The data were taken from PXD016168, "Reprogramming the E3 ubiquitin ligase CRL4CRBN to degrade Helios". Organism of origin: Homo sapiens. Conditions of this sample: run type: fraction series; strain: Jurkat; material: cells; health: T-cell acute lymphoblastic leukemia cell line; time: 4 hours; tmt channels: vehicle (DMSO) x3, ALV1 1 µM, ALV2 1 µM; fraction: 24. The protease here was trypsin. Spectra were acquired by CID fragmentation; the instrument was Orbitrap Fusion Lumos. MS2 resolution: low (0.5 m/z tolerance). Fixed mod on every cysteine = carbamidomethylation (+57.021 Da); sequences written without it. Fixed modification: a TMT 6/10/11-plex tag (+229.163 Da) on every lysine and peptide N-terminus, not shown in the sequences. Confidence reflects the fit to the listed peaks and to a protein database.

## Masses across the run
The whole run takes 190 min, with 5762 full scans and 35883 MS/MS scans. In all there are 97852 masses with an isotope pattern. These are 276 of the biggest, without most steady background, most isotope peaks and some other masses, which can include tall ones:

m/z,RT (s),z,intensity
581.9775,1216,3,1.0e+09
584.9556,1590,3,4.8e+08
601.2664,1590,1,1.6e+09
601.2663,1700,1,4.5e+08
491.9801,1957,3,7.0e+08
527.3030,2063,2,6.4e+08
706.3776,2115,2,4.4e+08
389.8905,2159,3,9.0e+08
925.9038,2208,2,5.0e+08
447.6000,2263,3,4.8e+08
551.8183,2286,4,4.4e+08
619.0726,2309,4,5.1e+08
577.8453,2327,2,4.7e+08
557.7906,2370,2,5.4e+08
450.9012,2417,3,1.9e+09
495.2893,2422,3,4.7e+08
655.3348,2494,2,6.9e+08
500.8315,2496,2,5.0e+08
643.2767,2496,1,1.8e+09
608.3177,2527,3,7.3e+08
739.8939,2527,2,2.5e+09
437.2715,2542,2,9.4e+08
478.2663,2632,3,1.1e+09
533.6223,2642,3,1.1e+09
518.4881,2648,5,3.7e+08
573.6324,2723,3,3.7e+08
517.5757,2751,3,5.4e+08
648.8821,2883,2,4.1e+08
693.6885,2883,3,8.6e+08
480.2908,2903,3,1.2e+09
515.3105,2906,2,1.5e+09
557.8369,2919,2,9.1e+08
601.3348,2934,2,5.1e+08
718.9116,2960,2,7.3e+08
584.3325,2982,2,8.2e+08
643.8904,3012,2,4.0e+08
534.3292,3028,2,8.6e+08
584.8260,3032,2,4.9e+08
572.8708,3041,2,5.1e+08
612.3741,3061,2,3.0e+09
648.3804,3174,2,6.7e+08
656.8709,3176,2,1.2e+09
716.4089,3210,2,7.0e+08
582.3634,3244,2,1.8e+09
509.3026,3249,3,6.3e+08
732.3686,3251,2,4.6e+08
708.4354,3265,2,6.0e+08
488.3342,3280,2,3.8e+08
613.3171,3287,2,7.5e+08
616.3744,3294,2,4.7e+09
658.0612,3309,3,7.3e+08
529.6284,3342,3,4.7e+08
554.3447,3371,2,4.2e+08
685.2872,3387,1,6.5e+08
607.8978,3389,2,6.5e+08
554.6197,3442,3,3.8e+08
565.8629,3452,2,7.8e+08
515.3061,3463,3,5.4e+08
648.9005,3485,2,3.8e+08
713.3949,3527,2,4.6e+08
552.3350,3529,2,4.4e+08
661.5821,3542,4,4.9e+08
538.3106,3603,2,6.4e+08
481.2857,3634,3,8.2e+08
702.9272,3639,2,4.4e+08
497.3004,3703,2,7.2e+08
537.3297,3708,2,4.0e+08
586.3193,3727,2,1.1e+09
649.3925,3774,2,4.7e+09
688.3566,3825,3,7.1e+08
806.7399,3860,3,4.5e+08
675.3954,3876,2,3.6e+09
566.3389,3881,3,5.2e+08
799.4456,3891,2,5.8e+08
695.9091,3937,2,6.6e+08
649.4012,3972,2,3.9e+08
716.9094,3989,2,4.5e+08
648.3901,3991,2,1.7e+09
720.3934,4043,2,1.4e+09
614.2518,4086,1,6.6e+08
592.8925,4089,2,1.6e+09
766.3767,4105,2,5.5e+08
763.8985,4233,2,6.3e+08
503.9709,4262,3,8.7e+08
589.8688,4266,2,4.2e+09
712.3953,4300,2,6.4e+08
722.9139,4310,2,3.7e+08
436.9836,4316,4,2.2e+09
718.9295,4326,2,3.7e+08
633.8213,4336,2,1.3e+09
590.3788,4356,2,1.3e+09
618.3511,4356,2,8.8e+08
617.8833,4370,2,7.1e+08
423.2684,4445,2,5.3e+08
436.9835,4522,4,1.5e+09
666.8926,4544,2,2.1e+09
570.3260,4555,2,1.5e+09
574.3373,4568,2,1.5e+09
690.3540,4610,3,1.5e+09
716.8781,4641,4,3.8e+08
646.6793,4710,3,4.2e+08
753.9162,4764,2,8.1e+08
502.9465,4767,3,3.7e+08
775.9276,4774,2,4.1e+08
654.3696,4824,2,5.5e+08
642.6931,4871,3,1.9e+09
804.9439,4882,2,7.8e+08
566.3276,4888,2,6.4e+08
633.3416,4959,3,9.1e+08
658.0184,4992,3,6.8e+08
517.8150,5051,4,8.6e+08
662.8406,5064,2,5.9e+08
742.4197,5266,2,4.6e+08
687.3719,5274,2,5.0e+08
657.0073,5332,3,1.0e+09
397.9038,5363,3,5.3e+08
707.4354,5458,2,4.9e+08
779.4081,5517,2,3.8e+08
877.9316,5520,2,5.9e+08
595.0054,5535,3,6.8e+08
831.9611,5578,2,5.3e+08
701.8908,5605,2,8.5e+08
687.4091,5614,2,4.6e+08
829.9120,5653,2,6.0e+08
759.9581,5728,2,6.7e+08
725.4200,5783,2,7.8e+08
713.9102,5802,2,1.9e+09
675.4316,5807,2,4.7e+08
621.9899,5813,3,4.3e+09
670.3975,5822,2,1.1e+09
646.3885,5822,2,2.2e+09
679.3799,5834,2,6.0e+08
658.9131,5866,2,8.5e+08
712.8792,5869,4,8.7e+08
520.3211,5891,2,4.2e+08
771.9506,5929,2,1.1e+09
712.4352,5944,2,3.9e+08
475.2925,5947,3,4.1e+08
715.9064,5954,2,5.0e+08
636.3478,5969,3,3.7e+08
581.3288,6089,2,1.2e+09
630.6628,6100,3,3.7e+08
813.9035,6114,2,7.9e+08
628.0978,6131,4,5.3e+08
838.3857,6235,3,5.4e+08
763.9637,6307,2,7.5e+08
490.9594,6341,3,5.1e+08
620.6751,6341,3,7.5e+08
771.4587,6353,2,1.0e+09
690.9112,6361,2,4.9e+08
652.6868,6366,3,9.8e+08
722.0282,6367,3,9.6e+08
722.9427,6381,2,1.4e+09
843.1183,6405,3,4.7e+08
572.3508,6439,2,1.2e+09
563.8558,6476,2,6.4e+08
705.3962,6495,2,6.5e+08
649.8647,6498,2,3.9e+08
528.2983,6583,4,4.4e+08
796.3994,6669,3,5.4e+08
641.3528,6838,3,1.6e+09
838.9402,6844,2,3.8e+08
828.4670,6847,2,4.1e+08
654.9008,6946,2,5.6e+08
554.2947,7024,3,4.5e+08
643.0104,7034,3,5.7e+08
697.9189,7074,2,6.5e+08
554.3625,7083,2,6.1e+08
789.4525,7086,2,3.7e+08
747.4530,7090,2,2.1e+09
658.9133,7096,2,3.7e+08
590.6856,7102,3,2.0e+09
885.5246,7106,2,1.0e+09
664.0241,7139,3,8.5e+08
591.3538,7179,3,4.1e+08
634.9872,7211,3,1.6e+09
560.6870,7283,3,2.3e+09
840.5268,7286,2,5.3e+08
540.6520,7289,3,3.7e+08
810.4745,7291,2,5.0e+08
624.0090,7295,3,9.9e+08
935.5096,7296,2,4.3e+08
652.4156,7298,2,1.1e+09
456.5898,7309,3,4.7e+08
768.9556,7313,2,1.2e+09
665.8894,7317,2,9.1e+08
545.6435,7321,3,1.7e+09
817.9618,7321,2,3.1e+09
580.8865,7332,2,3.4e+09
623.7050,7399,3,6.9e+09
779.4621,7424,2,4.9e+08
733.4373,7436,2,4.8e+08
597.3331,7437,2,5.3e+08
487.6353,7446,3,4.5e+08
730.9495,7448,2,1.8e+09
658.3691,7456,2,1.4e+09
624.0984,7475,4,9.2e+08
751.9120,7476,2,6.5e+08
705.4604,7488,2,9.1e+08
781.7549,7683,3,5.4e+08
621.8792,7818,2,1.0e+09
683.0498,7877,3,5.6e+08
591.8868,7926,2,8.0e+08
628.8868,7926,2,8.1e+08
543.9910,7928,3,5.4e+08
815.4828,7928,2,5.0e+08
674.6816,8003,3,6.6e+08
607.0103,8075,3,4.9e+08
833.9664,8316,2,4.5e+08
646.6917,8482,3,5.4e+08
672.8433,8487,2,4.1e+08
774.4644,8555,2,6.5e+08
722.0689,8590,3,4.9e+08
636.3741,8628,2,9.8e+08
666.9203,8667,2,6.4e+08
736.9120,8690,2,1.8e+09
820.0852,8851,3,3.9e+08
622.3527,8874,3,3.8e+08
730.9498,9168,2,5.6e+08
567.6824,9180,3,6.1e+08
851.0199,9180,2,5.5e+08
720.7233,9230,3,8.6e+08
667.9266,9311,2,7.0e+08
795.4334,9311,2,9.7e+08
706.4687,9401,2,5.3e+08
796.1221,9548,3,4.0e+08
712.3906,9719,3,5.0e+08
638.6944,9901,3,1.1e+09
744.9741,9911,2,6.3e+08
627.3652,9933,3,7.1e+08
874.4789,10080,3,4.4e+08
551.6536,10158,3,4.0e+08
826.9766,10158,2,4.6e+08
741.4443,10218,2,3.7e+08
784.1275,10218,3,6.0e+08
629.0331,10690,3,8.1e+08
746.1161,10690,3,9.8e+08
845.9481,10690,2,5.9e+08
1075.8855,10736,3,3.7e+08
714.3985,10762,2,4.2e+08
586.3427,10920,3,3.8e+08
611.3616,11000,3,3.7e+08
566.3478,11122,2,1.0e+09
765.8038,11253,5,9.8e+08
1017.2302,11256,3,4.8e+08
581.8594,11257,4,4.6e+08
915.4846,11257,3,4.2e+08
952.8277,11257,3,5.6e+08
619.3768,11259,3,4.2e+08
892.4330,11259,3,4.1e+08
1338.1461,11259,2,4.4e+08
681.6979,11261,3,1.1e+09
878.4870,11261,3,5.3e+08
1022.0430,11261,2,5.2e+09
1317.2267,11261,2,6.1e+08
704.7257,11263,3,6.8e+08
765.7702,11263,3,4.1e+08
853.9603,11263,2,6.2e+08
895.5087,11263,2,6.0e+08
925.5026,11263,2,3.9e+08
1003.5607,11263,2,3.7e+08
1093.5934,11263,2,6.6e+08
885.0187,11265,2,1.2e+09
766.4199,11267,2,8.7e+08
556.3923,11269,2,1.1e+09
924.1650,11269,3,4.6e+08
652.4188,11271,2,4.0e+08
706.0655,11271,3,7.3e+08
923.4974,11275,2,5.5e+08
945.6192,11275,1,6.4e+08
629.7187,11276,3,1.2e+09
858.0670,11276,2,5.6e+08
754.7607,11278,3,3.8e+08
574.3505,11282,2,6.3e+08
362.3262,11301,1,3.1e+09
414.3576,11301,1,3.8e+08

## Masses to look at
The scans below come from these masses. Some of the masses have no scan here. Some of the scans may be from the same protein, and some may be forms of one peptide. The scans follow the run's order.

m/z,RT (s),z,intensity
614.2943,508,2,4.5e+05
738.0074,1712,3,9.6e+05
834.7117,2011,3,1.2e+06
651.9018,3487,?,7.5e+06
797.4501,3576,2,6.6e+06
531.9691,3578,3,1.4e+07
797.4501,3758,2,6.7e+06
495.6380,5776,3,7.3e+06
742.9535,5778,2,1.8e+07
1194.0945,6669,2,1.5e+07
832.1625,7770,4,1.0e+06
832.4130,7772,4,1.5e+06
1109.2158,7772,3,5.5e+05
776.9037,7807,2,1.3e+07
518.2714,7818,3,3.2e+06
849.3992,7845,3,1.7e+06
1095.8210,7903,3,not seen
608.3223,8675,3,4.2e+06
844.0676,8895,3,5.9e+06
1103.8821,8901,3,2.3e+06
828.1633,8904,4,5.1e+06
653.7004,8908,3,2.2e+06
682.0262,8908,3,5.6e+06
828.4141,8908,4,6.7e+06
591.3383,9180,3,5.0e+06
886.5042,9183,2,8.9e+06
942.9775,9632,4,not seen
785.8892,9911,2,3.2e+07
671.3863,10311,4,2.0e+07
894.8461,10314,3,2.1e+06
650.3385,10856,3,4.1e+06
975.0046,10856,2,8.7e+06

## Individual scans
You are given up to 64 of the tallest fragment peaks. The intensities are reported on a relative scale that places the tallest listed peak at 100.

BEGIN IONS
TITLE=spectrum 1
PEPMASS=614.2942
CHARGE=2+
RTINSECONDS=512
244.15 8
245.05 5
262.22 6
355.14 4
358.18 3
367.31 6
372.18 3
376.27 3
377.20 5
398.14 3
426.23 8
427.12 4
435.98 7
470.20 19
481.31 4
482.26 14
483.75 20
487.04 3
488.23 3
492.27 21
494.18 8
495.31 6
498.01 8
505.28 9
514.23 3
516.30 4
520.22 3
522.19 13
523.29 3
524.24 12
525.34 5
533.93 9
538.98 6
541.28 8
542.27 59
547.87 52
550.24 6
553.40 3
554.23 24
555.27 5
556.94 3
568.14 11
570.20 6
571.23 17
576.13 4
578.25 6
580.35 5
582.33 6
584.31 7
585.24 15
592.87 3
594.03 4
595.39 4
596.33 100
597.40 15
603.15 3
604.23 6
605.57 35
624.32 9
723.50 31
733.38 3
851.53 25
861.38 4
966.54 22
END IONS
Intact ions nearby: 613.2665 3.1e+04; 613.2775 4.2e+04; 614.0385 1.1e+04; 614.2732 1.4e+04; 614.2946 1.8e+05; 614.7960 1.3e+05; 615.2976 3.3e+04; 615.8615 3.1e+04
Rank 1: HQEVQDQD, near certain
Protein: DNA-directed RNA polymerase I subunit RPA43 (POLR1F, Q3B726)
Explained peaks:
244.15 → y2-H2O
262.22 → y2
367.31 → b1
377.20 → y3
488.23 → y4-NH3
505.28 → y4
547.87 → b7 2+
596.33 → a3
604.23 → y5
605.57 → precursor-H2O 2+
624.32 → b3
723.50 → b4
733.38 → y6
851.53 → b5
861.38 → y7
966.54 → b6

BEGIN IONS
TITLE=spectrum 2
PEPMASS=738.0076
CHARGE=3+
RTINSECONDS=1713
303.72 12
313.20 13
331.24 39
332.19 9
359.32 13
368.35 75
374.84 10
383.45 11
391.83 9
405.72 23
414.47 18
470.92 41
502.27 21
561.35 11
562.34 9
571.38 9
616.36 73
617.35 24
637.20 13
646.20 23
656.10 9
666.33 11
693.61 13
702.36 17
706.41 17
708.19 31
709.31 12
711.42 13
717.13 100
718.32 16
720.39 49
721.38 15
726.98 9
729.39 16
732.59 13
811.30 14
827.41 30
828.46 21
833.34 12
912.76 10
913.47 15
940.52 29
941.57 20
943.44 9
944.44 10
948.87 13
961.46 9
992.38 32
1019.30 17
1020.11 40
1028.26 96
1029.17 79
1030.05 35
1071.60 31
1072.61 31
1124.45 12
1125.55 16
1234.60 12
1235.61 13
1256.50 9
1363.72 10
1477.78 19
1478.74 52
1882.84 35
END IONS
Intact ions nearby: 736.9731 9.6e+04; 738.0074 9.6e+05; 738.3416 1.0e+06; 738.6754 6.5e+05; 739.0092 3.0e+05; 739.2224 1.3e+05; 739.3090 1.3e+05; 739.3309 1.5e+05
Rank 1: SANNPNLMYQDECDRR, near certain
Protein: Probable ATP-dependent RNA helicase DDX17 (DDX17, Q92841)
Explained peaks:
303.72 → y4 2+
313.20 → y2-H2O
331.24 → y2
368.35 → y5 2+
414.47 → b6 2+
470.92 → b7 2+
502.27 → b3
571.38 → y8 2+
616.36 → b4
617.35 → b4 M+1
637.20 → y9 2+
693.61 → y10 2+
827.41 → b6
833.34 → y6-NH3
912.76 → y14 2+
940.52 → b7
948.87 → y15 2+
961.46 → y7-NH3
1019.30 → b15 2+
1071.60 → b8
1124.45 → y8-NH3
1234.60 → b9
1477.78 → b11

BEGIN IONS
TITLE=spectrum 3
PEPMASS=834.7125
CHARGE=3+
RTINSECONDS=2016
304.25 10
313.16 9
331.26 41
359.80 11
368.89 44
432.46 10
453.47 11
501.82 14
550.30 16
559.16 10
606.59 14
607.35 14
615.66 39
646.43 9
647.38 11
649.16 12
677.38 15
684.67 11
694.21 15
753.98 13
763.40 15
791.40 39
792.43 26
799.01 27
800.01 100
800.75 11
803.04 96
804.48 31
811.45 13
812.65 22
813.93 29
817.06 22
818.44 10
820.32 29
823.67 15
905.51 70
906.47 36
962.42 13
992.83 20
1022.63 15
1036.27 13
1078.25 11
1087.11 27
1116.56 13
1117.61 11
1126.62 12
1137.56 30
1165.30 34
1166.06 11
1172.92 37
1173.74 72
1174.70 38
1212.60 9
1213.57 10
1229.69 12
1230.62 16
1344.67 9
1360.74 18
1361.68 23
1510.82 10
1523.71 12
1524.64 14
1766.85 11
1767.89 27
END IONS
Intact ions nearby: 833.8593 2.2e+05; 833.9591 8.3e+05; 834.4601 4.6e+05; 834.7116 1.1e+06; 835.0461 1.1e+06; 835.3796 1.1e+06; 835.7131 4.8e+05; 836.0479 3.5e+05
Rank 1: TTSSANNPNLMYQ(+0.98)DECDRR, long shot or TTSSANN(+0.98)PNLMYQDECDRR, long shot or TTSSAN(+0.98)NPNLMYQDECDRR, long shot or TTSSANNPN(+0.98)LMYQDECDRR, long shot
Protein: Probable ATP-dependent RNA helicase DDX17 (DDX17, Q92841), if the peptide is right
Explained peaks under the best match:
313.16 → y2-H2O
331.26 → y2 or b1
432.46 → b2
453.47 → b7 2+
501.82 → b8 2+
559.16 → b9 2+
606.59 → b10-H2O 2+
615.66 → b10 2+
677.38 → b5
694.21 → y10 2+
791.40 → b6
792.43 → b6 M+1
905.51 → b7
906.47 → b7 M+1
962.42 → y7-NH3
992.83 → y16 2+
1036.27 → y17 2+
1116.56 → b9
1117.61 → b9 M+1
1229.69 → b10
1360.74 → b11
1523.71 → b12
1524.64 → b12 M+1
1767.89 → b14

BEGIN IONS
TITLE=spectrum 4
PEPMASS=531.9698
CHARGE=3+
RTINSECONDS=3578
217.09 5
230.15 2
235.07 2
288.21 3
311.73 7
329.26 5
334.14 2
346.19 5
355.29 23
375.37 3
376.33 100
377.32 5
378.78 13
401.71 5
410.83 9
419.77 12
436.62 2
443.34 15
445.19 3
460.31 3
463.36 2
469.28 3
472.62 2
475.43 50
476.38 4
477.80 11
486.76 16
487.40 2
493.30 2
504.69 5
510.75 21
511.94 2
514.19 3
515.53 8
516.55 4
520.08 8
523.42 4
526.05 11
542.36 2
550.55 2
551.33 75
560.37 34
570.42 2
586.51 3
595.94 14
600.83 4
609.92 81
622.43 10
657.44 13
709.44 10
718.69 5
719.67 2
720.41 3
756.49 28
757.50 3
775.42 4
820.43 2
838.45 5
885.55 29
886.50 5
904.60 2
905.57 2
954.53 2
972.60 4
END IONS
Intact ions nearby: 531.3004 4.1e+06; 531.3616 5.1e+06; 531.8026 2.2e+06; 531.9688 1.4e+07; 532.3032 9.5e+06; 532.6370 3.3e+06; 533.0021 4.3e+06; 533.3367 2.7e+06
Rank 1: VQEAVESM(+15.99)VK, near certain
Protein: Protein FAM136A (FAM136A, Q96C01)
Explained peaks:
311.73 → y3 2+
329.26 → b1
355.29 → y4 2+
376.33 → y1
377.32 → y1 M+1
378.78 → b5 2+
410.83 → y5-H2O 2+
419.77 → y5 2+
443.34 → b6 2+
469.28 → y6 2+
475.43 → y2
476.38 → y2 M+1
477.80 → b7-H2O 2+
486.76 → b7 2+
526.05 → precursor-H2O 3+
551.33 → b8-H2O 2+
560.37 → b8 2+
586.51 → b3
609.92 → b9 2+
622.43 → y3
657.44 → b4
709.44 → y4
756.49 → b5
757.50 → b5 M+1
838.45 → y5
885.55 → b6
886.50 → b6 M+1
954.53 → b7-H2O
972.60 → b7

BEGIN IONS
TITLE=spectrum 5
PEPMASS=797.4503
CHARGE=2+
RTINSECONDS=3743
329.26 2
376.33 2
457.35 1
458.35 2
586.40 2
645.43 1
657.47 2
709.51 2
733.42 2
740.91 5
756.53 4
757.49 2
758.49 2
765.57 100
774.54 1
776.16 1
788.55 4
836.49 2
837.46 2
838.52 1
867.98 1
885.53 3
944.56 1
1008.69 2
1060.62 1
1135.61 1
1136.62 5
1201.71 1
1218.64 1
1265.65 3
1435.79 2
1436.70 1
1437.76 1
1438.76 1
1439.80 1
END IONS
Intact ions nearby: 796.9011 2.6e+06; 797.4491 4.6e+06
The same neutral mass as scan 4, in a different charge state, but 3 min later. The peaks in common include that scan's b3, b4, b5, b6, y1 and y4.
Rank 1: VQEAVESM(+15.99)VK, very likely
Protein: Protein FAM136A (FAM136A, Q96C01)
Explained peaks:
376.33 → y1
458.35 → y2-NH3
586.40 → b3
657.47 → b4
709.51 → y4
756.53 → b5
757.49 → b5 M+1
788.55 → precursor-H2O 2+
885.53 → b6
1218.64 → b9
1265.65 → y9

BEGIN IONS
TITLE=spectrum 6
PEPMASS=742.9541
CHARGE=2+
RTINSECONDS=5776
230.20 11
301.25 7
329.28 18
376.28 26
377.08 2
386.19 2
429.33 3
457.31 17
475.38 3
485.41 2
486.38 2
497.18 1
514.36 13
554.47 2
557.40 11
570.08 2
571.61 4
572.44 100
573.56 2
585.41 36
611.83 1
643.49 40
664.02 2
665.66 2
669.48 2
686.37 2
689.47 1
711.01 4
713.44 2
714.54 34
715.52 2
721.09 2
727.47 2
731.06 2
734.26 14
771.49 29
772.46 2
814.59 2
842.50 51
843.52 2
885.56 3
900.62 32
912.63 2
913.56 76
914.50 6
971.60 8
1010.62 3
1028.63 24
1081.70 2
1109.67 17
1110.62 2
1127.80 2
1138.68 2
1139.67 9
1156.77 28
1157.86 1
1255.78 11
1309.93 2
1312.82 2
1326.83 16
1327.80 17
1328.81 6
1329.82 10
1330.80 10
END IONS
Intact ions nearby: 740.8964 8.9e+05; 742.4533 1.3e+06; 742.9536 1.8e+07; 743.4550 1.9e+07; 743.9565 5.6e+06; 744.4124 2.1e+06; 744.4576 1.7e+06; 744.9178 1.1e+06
Rank 1: VQGAWAAPVK, near certain
Protein: Alpha-ketoglutarate-dependent dioxygenase alkB homolog 3 (ALKBH3, Q96Q83)
Explained peaks:
301.25 → a1
329.28 → b1
376.28 → y1
377.08 → y1 M+1
429.33 → a2
457.31 → b2
475.38 → y2
514.36 → b3
557.40 → a4
572.44 → y3
573.56 → y3 M+1
585.41 → b4
643.49 → y4
714.54 → y5
715.52 → y5 M+1
734.26 → precursor-H2O 2+
771.49 → b5
772.46 → b5 M+1
814.59 → a6
842.50 → b6
843.52 → b6 M+1
885.56 → a7
900.62 → y6
913.56 → b7
914.50 → b7 M+1
971.60 → y7
1010.62 → b8
1028.63 → y8
1109.67 → b9
1110.62 → b9 M+1
1139.67 → y9-NH3
1156.77 → y9
1157.86 → y9 M+1

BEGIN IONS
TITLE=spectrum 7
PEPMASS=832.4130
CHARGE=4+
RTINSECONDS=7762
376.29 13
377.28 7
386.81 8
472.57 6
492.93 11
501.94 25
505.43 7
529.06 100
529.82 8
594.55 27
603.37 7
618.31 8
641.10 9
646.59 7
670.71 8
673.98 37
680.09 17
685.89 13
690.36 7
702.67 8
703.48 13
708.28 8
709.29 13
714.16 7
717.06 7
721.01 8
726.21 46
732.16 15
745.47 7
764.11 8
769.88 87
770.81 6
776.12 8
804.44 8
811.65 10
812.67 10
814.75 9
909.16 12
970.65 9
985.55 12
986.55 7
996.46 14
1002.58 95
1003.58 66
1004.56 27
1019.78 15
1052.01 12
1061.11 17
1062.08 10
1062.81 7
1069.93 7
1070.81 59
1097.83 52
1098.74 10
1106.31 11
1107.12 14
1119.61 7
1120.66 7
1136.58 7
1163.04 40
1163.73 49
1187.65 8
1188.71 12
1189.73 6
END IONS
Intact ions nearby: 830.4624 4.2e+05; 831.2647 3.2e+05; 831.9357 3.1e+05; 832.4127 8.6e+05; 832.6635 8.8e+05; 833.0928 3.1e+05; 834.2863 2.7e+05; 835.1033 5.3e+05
Rank 1: VFPQAGNLMPM(+15.99)GPGHASVSSLPTNSGQQDR as its M+1 isotope, toss-up
Protein: Mastermind-like protein 1 (MAML1, Q92585), if the peptide is right
Explained peaks:
501.94 → y9 2+
603.37 → y5
690.36 → y6
804.44 → y7
1002.58 → y9
1003.58 → y9 M+1
1061.11 → y21-H2O 2+
1062.81 → b19 2+
1069.93 → y21 2+
1106.31 → b20 2+
1163.04 → b21 2+
1187.65 → b9

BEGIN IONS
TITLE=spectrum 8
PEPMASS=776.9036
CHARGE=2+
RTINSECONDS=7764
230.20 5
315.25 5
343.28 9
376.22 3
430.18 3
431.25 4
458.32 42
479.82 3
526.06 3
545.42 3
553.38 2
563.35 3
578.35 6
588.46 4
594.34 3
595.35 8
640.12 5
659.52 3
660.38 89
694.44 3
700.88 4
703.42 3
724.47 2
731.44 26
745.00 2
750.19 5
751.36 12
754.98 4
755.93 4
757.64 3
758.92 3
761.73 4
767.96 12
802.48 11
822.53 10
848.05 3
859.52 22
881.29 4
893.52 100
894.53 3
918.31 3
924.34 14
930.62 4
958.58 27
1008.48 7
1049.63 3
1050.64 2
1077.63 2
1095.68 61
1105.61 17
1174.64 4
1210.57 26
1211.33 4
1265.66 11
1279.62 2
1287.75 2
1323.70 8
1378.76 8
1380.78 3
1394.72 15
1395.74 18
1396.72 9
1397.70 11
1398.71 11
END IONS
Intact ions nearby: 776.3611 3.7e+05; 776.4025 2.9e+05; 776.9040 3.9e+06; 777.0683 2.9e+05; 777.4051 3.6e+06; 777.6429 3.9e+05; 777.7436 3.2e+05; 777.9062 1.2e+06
Rank 1: LDSDAAGVFCIR, near certain
Protein: DNA-directed RNA polymerase I subunit RPA43 (POLR1F, Q3B726)
Explained peaks:
315.25 → a1
343.28 → b1
376.22 → y6 2+
431.25 → y3-NH3
458.32 → b2
545.42 → b3
578.35 → y4-NH3
595.35 → y4
660.38 → b4
694.44 → y5
703.42 → a5
731.44 → b5
751.36 → y6
767.96 → precursor-H2O 2+
802.48 → b6
822.53 → y7
859.52 → b7
893.52 → y8
894.53 → y8 M+1
930.62 → a8
958.58 → b8
1008.48 → y9
1095.68 → y10
1105.61 → b9
1210.57 → y11
1265.66 → b10
1378.76 → b11

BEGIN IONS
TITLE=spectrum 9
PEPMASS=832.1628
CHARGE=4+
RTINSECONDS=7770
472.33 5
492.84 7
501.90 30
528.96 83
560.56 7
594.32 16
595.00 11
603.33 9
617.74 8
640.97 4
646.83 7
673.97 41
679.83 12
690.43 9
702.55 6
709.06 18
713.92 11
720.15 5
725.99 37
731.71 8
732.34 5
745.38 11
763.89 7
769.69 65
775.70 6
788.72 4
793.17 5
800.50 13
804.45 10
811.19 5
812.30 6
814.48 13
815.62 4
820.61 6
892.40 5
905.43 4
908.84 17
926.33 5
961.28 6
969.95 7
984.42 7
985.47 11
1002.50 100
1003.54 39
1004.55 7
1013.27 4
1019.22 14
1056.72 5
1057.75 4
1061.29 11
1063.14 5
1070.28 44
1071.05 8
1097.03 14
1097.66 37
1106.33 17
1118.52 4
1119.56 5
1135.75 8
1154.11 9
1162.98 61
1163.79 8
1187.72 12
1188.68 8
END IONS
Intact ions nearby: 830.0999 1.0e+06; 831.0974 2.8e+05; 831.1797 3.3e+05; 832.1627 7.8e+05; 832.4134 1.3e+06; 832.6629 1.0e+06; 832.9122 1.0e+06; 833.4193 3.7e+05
Rank 1: VFPQAGNLMPM(+15.99)GPGHASVSSLPTNSGQQDR, very likely
Protein: Mastermind-like protein 1 (MAML1, Q92585)
Explained peaks:
501.90 → y9 2+
528.96 → b8 2+
603.33 → y5
690.43 → y6
713.92 → y21 3+
804.45 → y7
905.43 → y8
984.42 → y9-H2O
985.47 → y9-NH3
1002.50 → y9
1003.54 → y9 M+1
1019.22 → b18 2+
1056.72 → b8
1070.28 → y21 2+
1097.03 → b20-H2O 2+
1106.33 → b20 2+
1135.75 → y22 2+
1162.98 → b21 2+
1187.72 → b9
1188.68 → b9 M+1

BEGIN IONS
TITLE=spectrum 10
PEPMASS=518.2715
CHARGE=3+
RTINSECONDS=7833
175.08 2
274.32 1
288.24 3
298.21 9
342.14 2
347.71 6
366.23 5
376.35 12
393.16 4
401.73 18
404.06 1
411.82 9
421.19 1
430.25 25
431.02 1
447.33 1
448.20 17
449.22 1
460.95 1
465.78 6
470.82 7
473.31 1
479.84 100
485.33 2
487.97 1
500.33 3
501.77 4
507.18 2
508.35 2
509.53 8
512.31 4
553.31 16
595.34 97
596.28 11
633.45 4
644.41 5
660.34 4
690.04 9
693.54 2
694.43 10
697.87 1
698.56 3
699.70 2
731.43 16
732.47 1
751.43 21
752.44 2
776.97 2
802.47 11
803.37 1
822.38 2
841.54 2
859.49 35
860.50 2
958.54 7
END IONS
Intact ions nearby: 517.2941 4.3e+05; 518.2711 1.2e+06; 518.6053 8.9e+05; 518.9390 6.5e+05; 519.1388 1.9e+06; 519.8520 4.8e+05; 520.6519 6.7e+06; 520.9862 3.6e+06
The same neutral mass as scan 8, in a different charge state. Shared peaks include that scan's b5, b6, b7, b8, y4, y5, y6 and y6 2+.
Rank 1: LDSDAAGVFCIR, near certain
Protein: DNA-directed RNA polymerase I subunit RPA43 (POLR1F, Q3B726)
Explained peaks:
175.08 → y1
288.24 → y2
298.21 → y4 2+
347.71 → y5 2+
376.35 → y6 2+
401.73 → b6 2+
411.82 → y7 2+
448.20 → y3
449.22 → y3 M+1
470.82 → b8-H2O 2+
479.84 → b8 2+
512.31 → precursor-H2O 3+
553.31 → b9 2+
595.34 → y4
596.28 → y4 M+1
633.45 → b10 2+
660.34 → b4
690.04 → b11 2+
694.43 → y5
731.43 → b5
732.47 → b5 M+1
751.43 → y6
752.44 → y6 M+1
802.47 → b6
803.37 → b6 M+1
859.49 → b7
860.50 → b7 M+1
958.54 → b8

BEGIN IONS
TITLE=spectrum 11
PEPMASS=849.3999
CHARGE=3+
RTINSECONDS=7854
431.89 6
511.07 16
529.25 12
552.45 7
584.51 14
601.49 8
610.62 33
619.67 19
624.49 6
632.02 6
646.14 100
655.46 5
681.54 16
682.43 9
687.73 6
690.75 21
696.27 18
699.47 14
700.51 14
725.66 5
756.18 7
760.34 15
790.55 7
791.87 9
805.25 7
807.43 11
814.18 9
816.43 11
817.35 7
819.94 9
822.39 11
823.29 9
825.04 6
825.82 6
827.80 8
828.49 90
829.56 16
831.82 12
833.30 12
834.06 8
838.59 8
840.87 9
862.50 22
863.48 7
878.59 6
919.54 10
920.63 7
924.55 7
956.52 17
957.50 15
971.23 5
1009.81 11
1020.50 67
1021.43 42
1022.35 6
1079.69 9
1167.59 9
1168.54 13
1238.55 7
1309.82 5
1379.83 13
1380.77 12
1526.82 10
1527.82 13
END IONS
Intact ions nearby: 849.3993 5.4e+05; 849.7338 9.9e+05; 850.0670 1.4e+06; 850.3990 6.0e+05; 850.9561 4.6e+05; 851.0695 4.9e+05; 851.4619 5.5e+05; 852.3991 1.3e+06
Rank 1: LADLGYGCGTAAFPYPM(+15.99)M(+15.99)HGR, near certain
Protein: UPF0461 protein C5orf24 (C5orf24, Q7Z6I8)
Explained peaks:
529.25 → b3
584.51 → y9 2+
619.67 → b10 2+ or y10 2+
624.49 → b4-H2O
646.14 → b11-H2O 2+
655.46 → y11 2+
681.54 → b12-H2O 2+ or b5-H2O
690.75 → b12 2+
699.47 → b5
760.34 → y6
814.18 → y14 2+
862.50 → b6
863.48 → b6 M+1
919.54 → b7
920.63 → b7 M+1
924.55 → y16 2+
1009.81 → y18 2+
1020.50 → y8
1021.43 → y8 M+1
1079.69 → b8
1167.59 → y9
1238.55 → y10
1379.83 → b12
1380.77 → b12 M+1
1526.82 → b13

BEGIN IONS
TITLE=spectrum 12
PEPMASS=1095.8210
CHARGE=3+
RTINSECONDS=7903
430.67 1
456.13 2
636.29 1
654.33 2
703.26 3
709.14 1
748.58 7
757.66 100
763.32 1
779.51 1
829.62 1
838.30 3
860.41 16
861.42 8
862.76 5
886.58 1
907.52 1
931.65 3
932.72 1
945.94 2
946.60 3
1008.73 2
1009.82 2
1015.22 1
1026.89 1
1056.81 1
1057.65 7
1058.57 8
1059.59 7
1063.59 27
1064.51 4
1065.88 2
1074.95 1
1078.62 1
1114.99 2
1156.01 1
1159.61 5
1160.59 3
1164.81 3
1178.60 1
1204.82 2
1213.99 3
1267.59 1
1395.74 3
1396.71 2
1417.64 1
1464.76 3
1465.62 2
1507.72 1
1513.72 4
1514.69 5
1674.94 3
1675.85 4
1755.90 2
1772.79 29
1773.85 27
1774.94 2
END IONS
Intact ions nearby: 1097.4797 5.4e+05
Rank 1: YSLADQTSGDQS(+79.97)PLPPCTPTPPCAEMR, very likely
Protein: Tyrosine-protein phosphatase non-receptor type 11 (PTPN11, Q06124)
Explained peaks:
748.58 → y13-H2O 2+
757.66 → y13 2+
779.51 → b5
860.41 → y7
861.42 → y7 M+1
862.76 → y15 2+
907.52 → b6
1058.57 → y9
1063.59 → precursor-H3PO4 3+
1159.61 → y10
1160.59 → y10 M+1
1164.81 → b20-H3PO4 2+
1395.74 → b11
1396.71 → b11 M+1
1464.76 → b12-H3PO4
1465.62 → b12-H3PO4 M+1
1513.72 → y13
1674.94 → b14-H3PO4
1675.85 → b14-H3PO4 M+1
1772.79 → b14
1773.85 → b14 M+1

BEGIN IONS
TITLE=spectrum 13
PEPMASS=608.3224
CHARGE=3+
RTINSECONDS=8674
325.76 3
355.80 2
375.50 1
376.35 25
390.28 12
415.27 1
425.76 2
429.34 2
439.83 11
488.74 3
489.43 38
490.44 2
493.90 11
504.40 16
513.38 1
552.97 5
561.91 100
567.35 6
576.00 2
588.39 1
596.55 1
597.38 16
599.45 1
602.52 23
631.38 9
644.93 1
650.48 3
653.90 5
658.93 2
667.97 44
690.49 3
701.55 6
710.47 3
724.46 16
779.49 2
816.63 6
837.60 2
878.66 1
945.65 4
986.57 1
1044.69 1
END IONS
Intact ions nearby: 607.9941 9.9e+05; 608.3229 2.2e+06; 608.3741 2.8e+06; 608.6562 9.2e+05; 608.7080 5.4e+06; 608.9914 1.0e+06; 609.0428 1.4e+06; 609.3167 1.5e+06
Rank 1: DIHDFEFQWK, near certain
Protein: Zinc finger protein 845 (ZNF845, Q96IR2)
Explained peaks:
355.80 → b4 2+
376.35 → y1
493.90 → b6 2+ or y9 3+
602.52 → precursor-H2O 3+
631.38 → b8 2+
690.49 → y3
710.47 → b4
724.46 → b9 2+
837.60 → y4
986.57 → b6

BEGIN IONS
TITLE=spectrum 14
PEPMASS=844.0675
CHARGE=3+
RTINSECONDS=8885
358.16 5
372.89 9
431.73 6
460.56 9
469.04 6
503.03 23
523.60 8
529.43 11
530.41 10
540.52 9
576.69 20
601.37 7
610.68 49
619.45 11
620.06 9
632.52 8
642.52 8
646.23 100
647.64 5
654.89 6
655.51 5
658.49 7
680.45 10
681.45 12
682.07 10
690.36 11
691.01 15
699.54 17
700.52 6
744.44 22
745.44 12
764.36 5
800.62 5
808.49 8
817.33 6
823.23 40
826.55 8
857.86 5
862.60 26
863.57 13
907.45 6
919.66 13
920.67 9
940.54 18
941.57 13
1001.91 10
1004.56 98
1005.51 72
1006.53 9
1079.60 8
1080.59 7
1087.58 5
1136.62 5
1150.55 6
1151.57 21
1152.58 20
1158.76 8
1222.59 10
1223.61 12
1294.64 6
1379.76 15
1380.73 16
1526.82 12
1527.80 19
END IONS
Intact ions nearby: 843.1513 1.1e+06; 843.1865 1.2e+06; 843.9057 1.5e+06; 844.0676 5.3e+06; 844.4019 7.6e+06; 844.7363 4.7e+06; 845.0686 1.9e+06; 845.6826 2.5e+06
Rank 1: LADLGYGCGTAAFPYPM(+15.99)MHGR, toss-up or LADLGYGCGTAAFPYPMM(+15.99)HGR, toss-up
Protein: UPF0461 protein C5orf24 (C5orf24, Q7Z6I8)
Explained peaks under the best match:
372.89 → y6 2+
460.56 → b7 2+
503.03 → y8 2+
529.43 → b3
540.52 → b8 2+
619.45 → b10 2+
642.52 → b4
646.23 → b11-H2O 2+
647.64 → y11 2+
654.89 → b11 2+
681.45 → b12-H2O 2+ or b5-H2O
690.36 → b12 2+
699.54 → b5
700.52 → b5 M+1
744.44 → y6
745.44 → y6 M+1
862.60 → b6
863.57 → b6 M+1
907.45 → y7
919.66 → b7
920.67 → b7 M+1
1001.91 → y18 2+
1004.56 → y8
1005.51 → y8 M+1
1079.60 → b8
1080.59 → b8 M+1
1136.62 → b9
1151.57 → y9
1222.59 → y10
1379.76 → b12
1380.73 → b12 M+1
1526.82 → b13

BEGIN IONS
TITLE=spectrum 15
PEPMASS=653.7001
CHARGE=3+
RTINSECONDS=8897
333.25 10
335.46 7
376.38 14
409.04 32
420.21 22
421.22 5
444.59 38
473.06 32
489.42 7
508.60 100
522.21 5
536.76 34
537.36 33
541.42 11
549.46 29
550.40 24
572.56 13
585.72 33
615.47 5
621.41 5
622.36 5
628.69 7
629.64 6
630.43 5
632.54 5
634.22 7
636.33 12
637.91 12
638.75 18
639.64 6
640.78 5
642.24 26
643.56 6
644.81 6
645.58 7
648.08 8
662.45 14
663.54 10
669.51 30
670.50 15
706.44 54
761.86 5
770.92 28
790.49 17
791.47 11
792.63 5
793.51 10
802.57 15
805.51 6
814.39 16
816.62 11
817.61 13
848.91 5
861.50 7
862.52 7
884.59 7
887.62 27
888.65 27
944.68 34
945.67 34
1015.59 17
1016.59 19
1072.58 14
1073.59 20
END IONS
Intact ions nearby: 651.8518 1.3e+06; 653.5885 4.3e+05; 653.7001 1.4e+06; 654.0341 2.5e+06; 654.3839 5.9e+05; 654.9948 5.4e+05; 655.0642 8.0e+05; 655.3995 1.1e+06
Rank 1: VVLQFAGPGAQLESSAR, near certain
Protein: CST complex subunit CTC1 (CTC1, Q2NKJ3)
Explained peaks:
333.25 → y3
409.04 → b5 2+
420.21 → y4
421.22 → y4 M+1
444.59 → b6 2+
473.06 → b7 2+
508.60 → y10 2+
536.76 → y11 2+
541.42 → b3
549.46 → y5
572.56 → y12 2+
585.72 → b10 2+
648.08 → precursor-H2O 3+
662.45 → y6
669.51 → b4
670.50 → b4 M+1
790.49 → y7
791.47 → y7 M+1
816.62 → b5
861.50 → y8
887.62 → b6
944.68 → b7
1015.59 → y10
1072.58 → y11

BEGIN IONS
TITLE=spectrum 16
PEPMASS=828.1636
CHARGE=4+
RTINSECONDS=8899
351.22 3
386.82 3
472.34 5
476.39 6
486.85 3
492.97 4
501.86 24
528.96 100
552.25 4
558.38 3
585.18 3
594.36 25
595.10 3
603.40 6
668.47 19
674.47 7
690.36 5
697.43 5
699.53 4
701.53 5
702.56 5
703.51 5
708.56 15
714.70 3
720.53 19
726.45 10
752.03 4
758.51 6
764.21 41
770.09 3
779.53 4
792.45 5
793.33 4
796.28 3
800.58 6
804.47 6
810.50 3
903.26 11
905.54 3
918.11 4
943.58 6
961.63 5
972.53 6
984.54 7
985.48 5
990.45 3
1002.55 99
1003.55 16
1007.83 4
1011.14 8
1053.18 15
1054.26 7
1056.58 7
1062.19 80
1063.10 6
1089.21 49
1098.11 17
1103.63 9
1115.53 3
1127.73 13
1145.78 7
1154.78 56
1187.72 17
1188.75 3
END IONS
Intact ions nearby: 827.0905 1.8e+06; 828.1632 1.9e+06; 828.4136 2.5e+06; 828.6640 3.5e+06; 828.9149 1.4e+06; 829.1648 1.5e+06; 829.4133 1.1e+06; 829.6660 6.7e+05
Compared with scan 9, this peptide measures about 16.00 Da lighter. Shared peaks include that scan's b8 2+, b9, y5, y6, y7, y8, y9 and y9 2+. Shifted by that mass, divided by the ion's charge: that scan's b18 2+ to 1011.14, b20 2+ to 1098.11, b21 2+ to 1154.78, y21 2+ to 1062.19, y22 2+ to 1127.73.
Rank 1: VFPQAGNLMPMGPGHASVSSLPTNSGQQDR, near certain
Protein: Mastermind-like protein 1 (MAML1, Q92585)
Explained peaks:
476.39 → b2
501.86 → y9 2+
528.96 → b8 2+
594.36 → b9 2+
603.40 → y5
690.36 → y6
701.53 → b4
708.56 → y21 3+ or b11 2+
804.47 → y7
905.54 → y8
918.11 → b16 2+
943.58 → b7
961.63 → b17 2+
984.54 → y9-H2O
1002.55 → y9
1003.55 → y9 M+1
1011.14 → b18 2+
1053.18 → y21-H2O 2+
1056.58 → b8
1062.19 → y21 2+
1089.21 → b20-H2O 2+
1098.11 → b20 2+
1115.53 → y10
1127.73 → y22 2+
1154.78 → b21 2+
1187.72 → b9
1188.75 → b9 M+1

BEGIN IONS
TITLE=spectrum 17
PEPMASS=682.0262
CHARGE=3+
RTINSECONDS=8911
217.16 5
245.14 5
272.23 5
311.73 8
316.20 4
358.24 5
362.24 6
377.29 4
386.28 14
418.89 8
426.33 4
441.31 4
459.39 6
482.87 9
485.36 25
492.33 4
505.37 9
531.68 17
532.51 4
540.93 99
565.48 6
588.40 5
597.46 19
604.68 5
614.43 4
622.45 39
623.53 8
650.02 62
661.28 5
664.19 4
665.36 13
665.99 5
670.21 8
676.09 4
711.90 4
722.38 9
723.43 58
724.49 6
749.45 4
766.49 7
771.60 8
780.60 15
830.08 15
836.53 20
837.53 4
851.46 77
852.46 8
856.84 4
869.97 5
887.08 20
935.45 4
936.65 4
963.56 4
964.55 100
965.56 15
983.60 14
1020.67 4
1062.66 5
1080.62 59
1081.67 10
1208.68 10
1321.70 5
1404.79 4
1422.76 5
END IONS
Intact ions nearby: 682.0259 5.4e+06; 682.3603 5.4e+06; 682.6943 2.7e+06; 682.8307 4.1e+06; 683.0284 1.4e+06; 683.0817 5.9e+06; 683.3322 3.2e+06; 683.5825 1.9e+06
Rank 1: FQCGELPFLTHVNPR, near certain
Protein: CST complex subunit CTC1 (CTC1, Q2NKJ3)
Explained peaks:
272.23 → y2
311.73 → y5 2+
377.29 → b1
386.28 → y3
418.89 → y7 2+
482.87 → b6 2+
485.36 → y4
492.33 → y8 2+
505.37 → b2
531.68 → b7 2+ or y9-H2O 2+
540.93 → y9 2+
588.40 → y10-H2O 2+
597.46 → y10 2+
622.45 → y5
623.53 → y5 M+1
665.36 → b3
676.09 → precursor-H2O 3+
711.90 → b10 2+
722.38 → b4
723.43 → y6
724.49 → y6 M+1
771.60 → b11-H2O 2+
780.60 → b11 2+
830.08 → b12 2+
836.53 → y7
837.53 → y7 M+1
851.46 → b5
852.46 → b5 M+1
887.08 → b13 2+
935.45 → b14 2+
964.55 → b6
965.56 → b6 M+1
983.60 → y8
1062.66 → y9-H2O
1080.62 → y9
1081.67 → y9 M+1
1208.68 → b8
1321.70 → b9
1404.79 → b10-H2O
1422.76 → b10

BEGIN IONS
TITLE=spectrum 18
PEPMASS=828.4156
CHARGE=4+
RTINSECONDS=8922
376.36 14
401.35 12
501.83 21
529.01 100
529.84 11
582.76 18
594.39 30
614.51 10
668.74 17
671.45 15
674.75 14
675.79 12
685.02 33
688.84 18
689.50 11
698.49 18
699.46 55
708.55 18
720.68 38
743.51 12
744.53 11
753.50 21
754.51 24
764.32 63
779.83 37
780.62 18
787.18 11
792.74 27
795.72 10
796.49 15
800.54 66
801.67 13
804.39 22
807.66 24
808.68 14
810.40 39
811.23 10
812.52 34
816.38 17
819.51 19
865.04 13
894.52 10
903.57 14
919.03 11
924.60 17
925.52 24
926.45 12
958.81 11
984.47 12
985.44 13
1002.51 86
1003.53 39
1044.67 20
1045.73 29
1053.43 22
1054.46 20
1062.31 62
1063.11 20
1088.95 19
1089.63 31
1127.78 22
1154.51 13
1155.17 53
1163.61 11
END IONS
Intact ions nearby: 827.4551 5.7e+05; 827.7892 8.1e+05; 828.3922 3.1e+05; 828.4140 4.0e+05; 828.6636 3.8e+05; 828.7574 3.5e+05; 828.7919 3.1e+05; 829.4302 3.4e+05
Rank 1: VFPQAGNLMPMGPGHASVSSLPTNSGQQDR as its M+1 isotope, toss-up
Protein: Mastermind-like protein 1 (MAML1, Q92585), if the peptide is right
Explained peaks:
708.55 → y21 3+ or b11 2+
754.51 → b5-H2O
804.39 → y7
925.52 → b7-H2O
926.45 → b7-H2O M+1
984.47 → y9-H2O
985.44 → y9-NH3
1002.51 → y9
1003.53 → y9 M+1
1062.31 → y21 2+
1127.78 → y22 2+
1154.51 → b21 2+

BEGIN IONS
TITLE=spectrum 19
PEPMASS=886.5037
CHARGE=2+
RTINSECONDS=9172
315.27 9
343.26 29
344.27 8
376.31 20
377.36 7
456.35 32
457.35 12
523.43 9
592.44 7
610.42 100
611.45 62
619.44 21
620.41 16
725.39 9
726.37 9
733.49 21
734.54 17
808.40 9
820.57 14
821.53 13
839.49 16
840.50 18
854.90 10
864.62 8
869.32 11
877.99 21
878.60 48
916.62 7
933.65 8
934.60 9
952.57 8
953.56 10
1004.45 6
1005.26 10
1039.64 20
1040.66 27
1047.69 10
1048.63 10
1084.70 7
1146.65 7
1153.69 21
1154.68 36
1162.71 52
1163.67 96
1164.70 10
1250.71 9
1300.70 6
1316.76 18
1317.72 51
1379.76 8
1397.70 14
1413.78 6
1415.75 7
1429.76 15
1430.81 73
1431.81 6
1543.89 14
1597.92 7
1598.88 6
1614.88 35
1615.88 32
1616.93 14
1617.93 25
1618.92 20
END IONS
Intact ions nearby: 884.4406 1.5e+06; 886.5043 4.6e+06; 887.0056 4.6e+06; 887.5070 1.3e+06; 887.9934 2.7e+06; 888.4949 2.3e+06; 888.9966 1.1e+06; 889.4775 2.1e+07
Rank 1: ILYNSLNDSFK, near certain
Protein: S1 RNA-binding domain-containing protein 1 (SRBD1, Q8N5C6)
Explained peaks:
315.27 → a1
343.26 → b1
376.31 → y1
377.36 → y1 M+1
456.35 → b2
457.35 → b2 M+1
523.43 → y2
592.44 → y3-H2O
610.42 → y3
619.44 → b3
725.39 → y4
733.49 → b4
820.57 → b5
839.49 → y5
916.62 → b6-NH3
933.65 → b6
934.60 → y6-H2O
952.57 → y6
1039.64 → y7
1047.69 → b7
1153.69 → y8
1162.71 → b8
1316.76 → y9
1379.76 → b10-NH3
1429.76 → y10

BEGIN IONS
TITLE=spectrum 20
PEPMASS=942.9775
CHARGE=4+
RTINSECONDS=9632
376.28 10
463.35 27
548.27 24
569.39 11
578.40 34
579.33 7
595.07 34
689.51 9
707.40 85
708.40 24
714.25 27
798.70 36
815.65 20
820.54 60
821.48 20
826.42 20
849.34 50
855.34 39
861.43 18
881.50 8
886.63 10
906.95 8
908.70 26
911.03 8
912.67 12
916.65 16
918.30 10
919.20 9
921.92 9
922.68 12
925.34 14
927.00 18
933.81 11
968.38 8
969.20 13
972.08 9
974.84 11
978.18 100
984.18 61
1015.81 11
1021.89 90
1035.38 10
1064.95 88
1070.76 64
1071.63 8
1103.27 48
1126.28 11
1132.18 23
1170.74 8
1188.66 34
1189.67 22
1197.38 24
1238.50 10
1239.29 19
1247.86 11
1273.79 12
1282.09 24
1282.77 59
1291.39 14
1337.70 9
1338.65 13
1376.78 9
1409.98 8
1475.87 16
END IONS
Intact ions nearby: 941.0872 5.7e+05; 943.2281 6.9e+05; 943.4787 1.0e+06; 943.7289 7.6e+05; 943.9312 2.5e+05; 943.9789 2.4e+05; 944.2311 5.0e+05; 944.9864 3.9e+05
Rank 1: RNS(+79.97)PM(+15.99)AQTPPCHLPNIPGVTSPGTLIEDSK, long shot or RNSPM(+15.99)AQT(+79.97)PPCHLPNIPGVTSPGTLIEDSK, long shot or RNSPM(+15.99)AQTPPCHLPNIPGVTS(+79.97)PGTLIEDSK, long shot
Protein: Eukaryotic translation initiation factor 4E-binding protein 2 (EIF4EBP2, Q13542), if the peptide is right
Explained peaks under the best match:
376.28 → y1
463.35 → y2
569.39 → b3-H3PO4
578.40 → y3
579.33 → y3 M+1
595.07 → y9 2+
707.40 → y4
708.40 → y4 M+1
798.70 → b19 3+
815.65 → y14 2+
820.54 → y5
821.48 → y5 M+1
908.70 → b13 2+
912.67 → b23 3+
916.65 → y6-NH3
968.38 → y17-H2O 2+
984.18 → b25 3+
1021.89 → b26 3+ or b16-H3PO4 2+
1064.95 → b27 3+
1070.76 → b16 2+
1132.18 → b29 3+
1170.74 → y9-H2O
1188.66 → y9
1189.67 → y9 M+1
1197.38 → b19 2+
1247.86 → b20 2+
1291.39 → b21 2+
1376.78 → y11
1475.87 → y12

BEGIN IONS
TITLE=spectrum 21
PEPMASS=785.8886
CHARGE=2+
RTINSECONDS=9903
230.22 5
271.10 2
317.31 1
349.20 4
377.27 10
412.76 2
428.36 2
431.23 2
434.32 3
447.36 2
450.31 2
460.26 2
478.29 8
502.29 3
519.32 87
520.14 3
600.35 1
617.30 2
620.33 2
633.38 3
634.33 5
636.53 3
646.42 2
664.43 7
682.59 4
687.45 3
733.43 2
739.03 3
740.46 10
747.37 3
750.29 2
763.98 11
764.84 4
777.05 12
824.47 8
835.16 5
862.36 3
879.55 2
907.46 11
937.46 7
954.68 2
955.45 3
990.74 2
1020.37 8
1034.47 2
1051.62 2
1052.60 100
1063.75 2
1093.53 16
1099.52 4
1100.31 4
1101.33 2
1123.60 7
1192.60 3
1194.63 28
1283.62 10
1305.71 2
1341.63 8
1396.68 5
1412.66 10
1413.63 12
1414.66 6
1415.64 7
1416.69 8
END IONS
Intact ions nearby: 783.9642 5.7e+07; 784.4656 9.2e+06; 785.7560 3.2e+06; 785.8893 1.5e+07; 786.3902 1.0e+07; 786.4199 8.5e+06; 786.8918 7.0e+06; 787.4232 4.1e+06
Rank 1: FTWCLDACIR, near certain
Protein: Negative elongation factor B (NELFB, Q8WX92)
Explained peaks:
349.20 → a1
377.27 → b1
450.31 → a2
478.29 → b2
502.29 → y4-NH3
519.32 → y4
520.14 → y4 M+1
634.33 → y5
636.53 → a3
646.42 → b3-H2O
664.43 → b3
747.37 → y6
777.05 → precursor-H2O 2+
824.47 → b4
907.46 → y7
937.46 → b5
1052.60 → b6
1093.53 → y8
1123.60 → b7
1194.63 → y9
1283.62 → b8
1396.68 → b9

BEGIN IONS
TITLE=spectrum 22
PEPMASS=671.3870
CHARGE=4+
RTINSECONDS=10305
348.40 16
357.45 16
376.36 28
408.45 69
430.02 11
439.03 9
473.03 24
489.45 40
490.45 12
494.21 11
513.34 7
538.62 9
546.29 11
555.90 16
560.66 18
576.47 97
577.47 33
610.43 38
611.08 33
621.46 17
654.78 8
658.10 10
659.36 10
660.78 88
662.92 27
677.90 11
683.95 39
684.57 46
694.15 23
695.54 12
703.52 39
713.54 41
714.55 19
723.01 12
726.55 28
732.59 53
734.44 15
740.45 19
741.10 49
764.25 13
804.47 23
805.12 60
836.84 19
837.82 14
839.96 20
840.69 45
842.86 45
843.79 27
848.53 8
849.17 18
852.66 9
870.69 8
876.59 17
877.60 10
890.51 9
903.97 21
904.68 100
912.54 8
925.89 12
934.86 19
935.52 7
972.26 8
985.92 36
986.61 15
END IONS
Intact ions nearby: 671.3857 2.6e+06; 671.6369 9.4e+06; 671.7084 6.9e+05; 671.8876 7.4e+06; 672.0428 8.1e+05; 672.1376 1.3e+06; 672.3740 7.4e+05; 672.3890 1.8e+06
Rank 1: IKDEFQFLQAQYHSLK, near certain
Protein: Transducin-like enhancer protein 3 (TLE3, Q04726)
Explained peaks:
357.45 → y4 2+
376.36 → y1
408.45 → b3 2+
439.03 → y5 2+
473.03 → b4 2+
489.45 → y2
490.45 → y2 M+1
538.62 → y7 2+
576.47 → y3
577.47 → y3 M+1
610.43 → b6 2+
683.95 → b7 2+
695.54 → y4-H2O
713.54 → y4
714.55 → y4 M+1
732.59 → y10 2+
740.45 → b8 2+
804.47 → b9 2+
839.96 → b10 2+
876.59 → y5
877.60 → y5 M+1
934.86 → y13 2+
985.92 → b12 2+
986.61 → y6-H2O

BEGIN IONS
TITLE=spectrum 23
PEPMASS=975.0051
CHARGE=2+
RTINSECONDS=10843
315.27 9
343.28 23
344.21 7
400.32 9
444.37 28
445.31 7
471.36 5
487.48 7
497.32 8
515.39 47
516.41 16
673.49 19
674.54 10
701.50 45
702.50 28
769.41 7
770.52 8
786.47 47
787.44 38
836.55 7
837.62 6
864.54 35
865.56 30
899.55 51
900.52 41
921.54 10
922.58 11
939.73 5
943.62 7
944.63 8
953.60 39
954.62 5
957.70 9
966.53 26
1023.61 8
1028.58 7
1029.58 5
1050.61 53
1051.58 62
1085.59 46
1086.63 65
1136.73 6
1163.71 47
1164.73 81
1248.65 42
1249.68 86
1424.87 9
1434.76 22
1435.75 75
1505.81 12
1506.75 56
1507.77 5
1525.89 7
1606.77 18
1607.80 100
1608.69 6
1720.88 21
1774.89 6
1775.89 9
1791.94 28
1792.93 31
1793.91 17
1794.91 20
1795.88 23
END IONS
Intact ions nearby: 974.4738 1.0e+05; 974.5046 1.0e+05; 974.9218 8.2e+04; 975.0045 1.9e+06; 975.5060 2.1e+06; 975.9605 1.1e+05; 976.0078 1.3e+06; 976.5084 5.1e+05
Rank 1: LTAWYGELPYTYSR, near certain
Protein: Alpha-ketoglutarate-dependent dioxygenase alkB homolog 3 (ALKBH3, Q96Q83)
Explained peaks:
315.27 → a1
343.28 → b1
444.37 → b2
445.31 → b2 M+1
487.48 → a3
497.32 → b3-H2O
515.39 → b3
516.41 → b3 M+1
673.49 → a4
701.50 → b4
769.41 → y6-NH3
786.47 → y6
836.55 → a5
864.54 → b5
899.55 → y7
921.54 → b6
1028.58 → y8
1029.58 → y8 M+1
1050.61 → b7
1085.59 → y9
1163.71 → b8
1248.65 → y10
1434.76 → y11
1505.81 → y12
1506.75 → b11-H2O
1507.77 → b11-H2O M+1
1606.77 → y13
1774.89 → b13

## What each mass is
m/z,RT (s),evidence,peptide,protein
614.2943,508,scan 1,HQEVQDQD,POLR1F
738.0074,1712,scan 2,SANNPNLMYQDECDRR,DDX17
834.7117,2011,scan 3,TTSSANNPNLMYQ(+0.98)DECDRR (only a guess),"DDX17, if the peptide is right"
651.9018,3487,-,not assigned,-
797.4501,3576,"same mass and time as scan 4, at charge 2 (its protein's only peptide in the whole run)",VQEAVESM(+15.99)VK,FAM136A (rests on one peptide)
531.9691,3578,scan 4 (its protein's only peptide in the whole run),VQEAVESM(+15.99)VK,FAM136A (rests on one peptide)
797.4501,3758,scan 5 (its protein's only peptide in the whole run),VQEAVESM(+15.99)VK,FAM136A (rests on one peptide)
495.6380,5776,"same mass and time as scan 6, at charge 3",VQGAWAAPVK,ALKBH3
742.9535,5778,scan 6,VQGAWAAPVK,ALKBH3
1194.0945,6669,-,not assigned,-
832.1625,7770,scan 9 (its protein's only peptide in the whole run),VFPQAGNLMPM(+15.99)GPGHASVSSLPTNSGQQDR,MAML1 (rests on one peptide)
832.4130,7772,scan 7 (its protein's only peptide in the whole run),VFPQAGNLMPM(+15.99)GPGHASVSSLPTNSGQQDR as its M+1 isotope (only a guess),"MAML1, if the peptide is right (rests on one peptide)"
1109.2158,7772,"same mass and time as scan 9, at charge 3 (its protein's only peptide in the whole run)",VFPQAGNLMPM(+15.99)GPGHASVSSLPTNSGQQDR,MAML1 (rests on one peptide)
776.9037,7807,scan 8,LDSDAAGVFCIR,POLR1F
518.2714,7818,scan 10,LDSDAAGVFCIR,POLR1F
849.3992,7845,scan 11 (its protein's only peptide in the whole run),LADLGYGCGTAAFPYPM(+15.99)M(+15.99)HGR,C5orf24 (rests on one peptide)
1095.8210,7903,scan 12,YSLADQTSGDQS(+79.97)PLPPCTPTPPCAEMR,PTPN11
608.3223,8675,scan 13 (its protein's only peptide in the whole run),DIHDFEFQWK,ZNF845 (rests on one peptide)
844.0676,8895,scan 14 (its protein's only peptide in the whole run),LADLGYGCGTAAFPYPM(+15.99)MHGR (site uncertain),C5orf24 (rests on one peptide)
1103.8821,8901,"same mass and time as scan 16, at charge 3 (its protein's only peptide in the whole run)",VFPQAGNLMPMGPGHASVSSLPTNSGQQDR,MAML1 (rests on one peptide)
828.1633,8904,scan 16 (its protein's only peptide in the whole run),VFPQAGNLMPMGPGHASVSSLPTNSGQQDR,MAML1 (rests on one peptide)
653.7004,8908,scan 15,VVLQFAGPGAQLESSAR,CTC1
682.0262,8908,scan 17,FQCGELPFLTHVNPR,CTC1
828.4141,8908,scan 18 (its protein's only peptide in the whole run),VFPQAGNLMPMGPGHASVSSLPTNSGQQDR as its M+1 isotope (uncertain),"MAML1, if the peptide is right (rests on one peptide)"
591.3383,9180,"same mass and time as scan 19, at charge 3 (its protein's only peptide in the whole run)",ILYNSLNDSFK,SRBD1 (rests on one peptide)
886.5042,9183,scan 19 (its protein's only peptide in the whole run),ILYNSLNDSFK,SRBD1 (rests on one peptide)
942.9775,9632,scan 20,RNS(+79.97)PM(+15.99)AQTPPCHLPNIPGVTSPGTLIEDSK (only a guess),"EIF4EBP2, if the peptide is right"
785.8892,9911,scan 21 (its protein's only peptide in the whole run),FTWCLDACIR,NELFB (rests on one peptide)
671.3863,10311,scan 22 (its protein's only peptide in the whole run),IKDEFQFLQAQYHSLK,TLE3 (rests on one peptide)
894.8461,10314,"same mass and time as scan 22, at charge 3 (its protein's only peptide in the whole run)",IKDEFQFLQAQYHSLK,TLE3 (rests on one peptide)
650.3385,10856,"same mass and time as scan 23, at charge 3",LTAWYGELPYTYSR,ALKBH3
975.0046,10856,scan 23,LTAWYGELPYTYSR,ALKBH3

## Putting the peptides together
- Scans 1, 8 and 10: 2 peptides of DNA-directed RNA polymerase I subunit RPA43 (POLR1F, Q3B726). These scans cover residues 184-195 and 284-291 of its 338 residues.
- Scans 6 and 23: 2 peptides of Alpha-ketoglutarate-dependent dioxygenase alkB homolog 3 (ALKBH3, Q96Q83). These scans cover residues 10-19 and 132-145 of its 286 residues.
- Scans 15 and 17: 2 peptides of CST complex subunit CTC1 (CTC1, Q2NKJ3). These scans cover residues 1117-1133 and 1179-1193 of its 1217 residues.